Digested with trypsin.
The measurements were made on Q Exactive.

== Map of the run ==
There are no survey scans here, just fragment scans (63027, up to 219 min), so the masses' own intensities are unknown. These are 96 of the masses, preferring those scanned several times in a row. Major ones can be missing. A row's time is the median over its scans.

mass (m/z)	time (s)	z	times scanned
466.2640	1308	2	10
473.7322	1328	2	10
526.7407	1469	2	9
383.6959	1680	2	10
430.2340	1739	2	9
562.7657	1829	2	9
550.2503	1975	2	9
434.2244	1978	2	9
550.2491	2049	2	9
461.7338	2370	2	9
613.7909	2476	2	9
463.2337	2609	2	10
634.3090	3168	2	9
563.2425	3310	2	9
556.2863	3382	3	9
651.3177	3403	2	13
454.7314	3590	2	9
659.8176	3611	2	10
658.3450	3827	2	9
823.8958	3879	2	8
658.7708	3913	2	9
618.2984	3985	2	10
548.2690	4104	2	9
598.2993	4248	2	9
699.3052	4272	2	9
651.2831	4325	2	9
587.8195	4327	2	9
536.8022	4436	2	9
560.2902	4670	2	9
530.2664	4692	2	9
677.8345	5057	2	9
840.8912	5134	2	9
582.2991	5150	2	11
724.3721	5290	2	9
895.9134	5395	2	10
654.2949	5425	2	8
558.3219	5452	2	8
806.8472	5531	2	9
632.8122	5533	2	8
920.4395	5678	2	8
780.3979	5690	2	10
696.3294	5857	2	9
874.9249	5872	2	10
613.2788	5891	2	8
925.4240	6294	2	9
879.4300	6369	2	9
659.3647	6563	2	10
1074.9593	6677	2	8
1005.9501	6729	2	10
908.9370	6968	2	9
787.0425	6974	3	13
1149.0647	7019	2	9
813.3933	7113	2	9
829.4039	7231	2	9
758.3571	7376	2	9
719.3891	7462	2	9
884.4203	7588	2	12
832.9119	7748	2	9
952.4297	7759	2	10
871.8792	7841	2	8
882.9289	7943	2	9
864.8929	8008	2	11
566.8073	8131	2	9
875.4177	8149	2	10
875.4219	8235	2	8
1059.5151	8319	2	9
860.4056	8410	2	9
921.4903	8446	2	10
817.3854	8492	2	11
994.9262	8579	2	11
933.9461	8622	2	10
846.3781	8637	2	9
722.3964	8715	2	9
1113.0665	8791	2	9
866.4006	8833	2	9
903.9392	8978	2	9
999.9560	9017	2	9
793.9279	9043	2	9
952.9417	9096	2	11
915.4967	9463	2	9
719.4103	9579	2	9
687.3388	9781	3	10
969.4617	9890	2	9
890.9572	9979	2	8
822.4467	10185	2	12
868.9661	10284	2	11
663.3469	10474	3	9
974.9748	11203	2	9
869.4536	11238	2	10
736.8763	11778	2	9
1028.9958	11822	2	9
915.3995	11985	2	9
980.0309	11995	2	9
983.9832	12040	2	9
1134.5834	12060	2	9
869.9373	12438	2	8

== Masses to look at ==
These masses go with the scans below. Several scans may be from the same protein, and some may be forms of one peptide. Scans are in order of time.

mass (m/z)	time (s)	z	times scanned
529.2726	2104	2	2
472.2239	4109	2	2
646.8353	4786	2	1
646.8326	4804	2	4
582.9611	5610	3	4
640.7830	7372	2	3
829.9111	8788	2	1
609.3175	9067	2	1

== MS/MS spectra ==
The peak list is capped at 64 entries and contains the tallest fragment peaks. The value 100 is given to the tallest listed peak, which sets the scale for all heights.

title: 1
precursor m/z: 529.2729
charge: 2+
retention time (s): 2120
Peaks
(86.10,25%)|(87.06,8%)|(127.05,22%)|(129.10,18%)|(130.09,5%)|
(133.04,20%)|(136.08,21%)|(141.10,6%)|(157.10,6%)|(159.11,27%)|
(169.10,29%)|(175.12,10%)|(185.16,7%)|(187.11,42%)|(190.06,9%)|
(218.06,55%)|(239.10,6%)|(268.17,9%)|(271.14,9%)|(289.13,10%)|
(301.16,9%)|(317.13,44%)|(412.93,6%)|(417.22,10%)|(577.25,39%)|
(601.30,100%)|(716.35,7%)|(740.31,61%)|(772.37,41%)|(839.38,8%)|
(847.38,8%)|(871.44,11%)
Assignment: VSVGNPGSGQR (fairly high)
Explained peaks: 175.12 = y1 +R; 601.30 = y6; 301.16 = y6++; 772.37 = y8 +GN; 871.44 = y9 +V; 187.11 = b2 +VS; 169.10 = b2-H2O; 268.17 = b3-H2O; 159.11 = a2; 129.10 = internal VG-CO; 157.10 = internal VG; 271.14 = internal VGN; 87.06 = imm(N)
Further peaks fit a co-eluting peptide: C[+57.0215]GVYC[+57.0215]NAGR, charge 2, m/z 528.72; its peaks: 218.06 = b2; 317.13 = b3; 417.22 = y4; 577.25 = y5; 740.31 = y6; 839.38 = y7

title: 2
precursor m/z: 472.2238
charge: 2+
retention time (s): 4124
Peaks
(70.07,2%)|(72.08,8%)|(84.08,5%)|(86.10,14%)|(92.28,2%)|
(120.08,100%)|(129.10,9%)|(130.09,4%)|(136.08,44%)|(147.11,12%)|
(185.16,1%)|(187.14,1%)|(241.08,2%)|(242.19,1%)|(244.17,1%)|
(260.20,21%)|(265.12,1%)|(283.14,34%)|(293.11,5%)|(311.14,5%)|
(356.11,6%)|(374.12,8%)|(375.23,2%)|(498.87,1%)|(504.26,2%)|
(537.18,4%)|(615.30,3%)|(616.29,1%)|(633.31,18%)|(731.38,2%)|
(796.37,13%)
Assignment: FYELEDK (medium)
Explained peaks: 147.11 = y1 +K; 504.26 = y4 +LED; 633.31 = y5 +E; 796.37 = y6 +Y; 311.14 = b2 +FY; 129.10 = y1-H2O; 130.09 = y1-NH3; 615.30 = y5-H2O; 283.14 = a2; 265.12 = internal YE-CO; 293.11 = internal YE; 84.08 = imm(K-NH3); 86.10 = imm(L/I); 120.08 = imm(F); 136.08 = imm(Y)

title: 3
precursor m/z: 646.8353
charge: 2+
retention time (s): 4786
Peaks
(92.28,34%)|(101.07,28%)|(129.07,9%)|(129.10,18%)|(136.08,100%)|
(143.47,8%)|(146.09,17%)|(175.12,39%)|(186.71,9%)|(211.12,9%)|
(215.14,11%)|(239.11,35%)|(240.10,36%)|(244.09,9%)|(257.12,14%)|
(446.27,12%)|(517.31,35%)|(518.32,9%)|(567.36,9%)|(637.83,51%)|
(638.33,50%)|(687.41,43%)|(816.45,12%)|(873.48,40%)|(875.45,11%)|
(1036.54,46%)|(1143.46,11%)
Assignment: QQYGEGIATAVR (high)
Explained peaks: 175.12 = y1 +R; 446.27 = y4 +TAV; 517.31 = y5 +A; 687.41 = y7 +GI; 816.45 = y8 +E; 873.48 = y9 +G; 1036.54 = y10 +Y; 257.12 = b2 +QQ; 239.11 = b2-H2O; 240.10 = b2-NH3; 101.07 = a1; 637.83 = parent-H2O++; 244.09 = internal GEG; 136.08 = imm(Y)

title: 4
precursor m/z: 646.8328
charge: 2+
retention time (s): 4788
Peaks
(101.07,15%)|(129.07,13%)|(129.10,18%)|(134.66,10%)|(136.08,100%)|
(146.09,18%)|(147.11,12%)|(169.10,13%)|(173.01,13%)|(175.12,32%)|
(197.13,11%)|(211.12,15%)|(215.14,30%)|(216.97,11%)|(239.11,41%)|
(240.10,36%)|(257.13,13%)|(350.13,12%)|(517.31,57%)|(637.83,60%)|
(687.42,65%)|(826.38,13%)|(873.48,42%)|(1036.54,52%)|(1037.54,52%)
Same precursor as scan 3 and at about the same time. Shared peaks include that scan's b2, y1, y5, y7, y9 and y10.
Assignment: QQYGEGIATAVR (fairly high)
Explained peaks: 175.12 = y1 +R; 517.31 = y5; 687.42 = y7 +GI; 873.48 = y9 +GE; 1036.54 = y10 +Y; 257.13 = b2 +QQ; 239.11 = b2-H2O; 240.10 = b2-NH3; 101.07 = a1; 637.83 = parent-H2O++; 350.13 = internal YGE; 136.08 = imm(Y); 1037.54 = y10 M+1

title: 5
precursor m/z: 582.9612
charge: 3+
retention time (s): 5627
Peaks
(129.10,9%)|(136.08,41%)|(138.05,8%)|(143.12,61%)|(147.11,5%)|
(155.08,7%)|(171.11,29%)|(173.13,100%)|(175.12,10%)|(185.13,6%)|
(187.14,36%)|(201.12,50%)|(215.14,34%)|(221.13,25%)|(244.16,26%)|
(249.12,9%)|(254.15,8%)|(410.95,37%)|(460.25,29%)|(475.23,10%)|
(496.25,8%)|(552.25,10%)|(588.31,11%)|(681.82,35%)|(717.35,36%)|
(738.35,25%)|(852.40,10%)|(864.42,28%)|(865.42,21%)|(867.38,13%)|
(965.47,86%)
Assignment: GITIATSHVEYDSPTR (fairly high)
Explained peaks: 175.12 = y1 +R; 460.25 = y4 +SPT; 738.35 = y6 +YD; 867.38 = y7 +E; 552.25 = y9++ +HV; 681.82 = y12++ +ATS; 171.11 = b2 +GI; 254.15 = b3-H2O; 143.12 = a2; 244.16 = a3; 136.08 = imm(Y)

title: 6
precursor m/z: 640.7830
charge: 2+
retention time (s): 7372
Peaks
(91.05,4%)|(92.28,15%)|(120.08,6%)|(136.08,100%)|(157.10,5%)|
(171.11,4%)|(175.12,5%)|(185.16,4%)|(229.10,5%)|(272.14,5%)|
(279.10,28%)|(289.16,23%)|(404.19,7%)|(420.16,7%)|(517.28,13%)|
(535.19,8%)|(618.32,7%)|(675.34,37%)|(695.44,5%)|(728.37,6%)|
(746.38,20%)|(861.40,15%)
Assignment: NDASM[+15.9949]ANGKSNR (low)
Explained peaks: 175.12 = y1 +R; 289.16 = y2 +N; 675.34 = y6; 746.38 = y7 +A; 535.19 = b5; 272.14 = y2-NH3; 728.37 = y7-H2O; 420.16 = internal SM[+15.9949]AN

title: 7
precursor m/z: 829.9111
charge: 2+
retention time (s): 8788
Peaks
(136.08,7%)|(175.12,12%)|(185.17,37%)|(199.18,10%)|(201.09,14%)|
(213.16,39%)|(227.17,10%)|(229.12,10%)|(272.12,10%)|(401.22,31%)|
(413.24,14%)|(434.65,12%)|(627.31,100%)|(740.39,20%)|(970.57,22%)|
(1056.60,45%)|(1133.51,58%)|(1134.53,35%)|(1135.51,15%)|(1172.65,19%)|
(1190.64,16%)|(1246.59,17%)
Assignment: LVEALDDYIPEPER (fairly high)
Explained peaks: 175.12 = y1 +R; 401.22 = y3 +PE; 627.31 = y5 +PE; 740.39 = y6 +I; 1133.51 = y9 +DDY; 1246.59 = y10 +L; 213.16 = b2 +LV; 413.24 = b4 +EA; 185.17 = a2; 201.09 = internal EA; 229.12 = internal VE; 136.08 = imm(Y)

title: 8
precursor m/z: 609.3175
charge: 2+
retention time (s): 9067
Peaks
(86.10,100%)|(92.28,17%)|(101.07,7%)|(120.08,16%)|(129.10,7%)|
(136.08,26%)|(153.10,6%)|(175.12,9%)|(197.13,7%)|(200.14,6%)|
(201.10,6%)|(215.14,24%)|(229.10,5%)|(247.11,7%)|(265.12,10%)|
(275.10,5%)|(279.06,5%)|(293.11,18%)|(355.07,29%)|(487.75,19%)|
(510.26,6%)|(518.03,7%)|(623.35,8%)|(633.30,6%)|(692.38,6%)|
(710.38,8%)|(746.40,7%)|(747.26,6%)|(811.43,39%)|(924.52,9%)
Assignment: TLEQLSHYAR (medium)
Explained peaks: 175.12 = y1 +R; 633.30 = y5; 746.40 = y6 +L; 215.14 = b2 +TL; 197.13 = b2-H2O; 86.10 = imm(L/I); 101.07 = imm(Q); 136.08 = imm(Y)

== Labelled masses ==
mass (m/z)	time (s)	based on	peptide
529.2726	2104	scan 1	VSVGNPGSGQR
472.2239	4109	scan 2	FYELEDK (uncertain)
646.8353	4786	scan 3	QQYGEGIATAVR
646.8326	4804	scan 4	QQYGEGIATAVR
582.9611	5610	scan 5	GITIATSHVEYDSPTR
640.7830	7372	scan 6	NDASM[+15.9949]ANGKSNR (only a guess)
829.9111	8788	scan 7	LVEALDDYIPEPER
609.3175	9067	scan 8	TLEQLSHYAR (uncertain)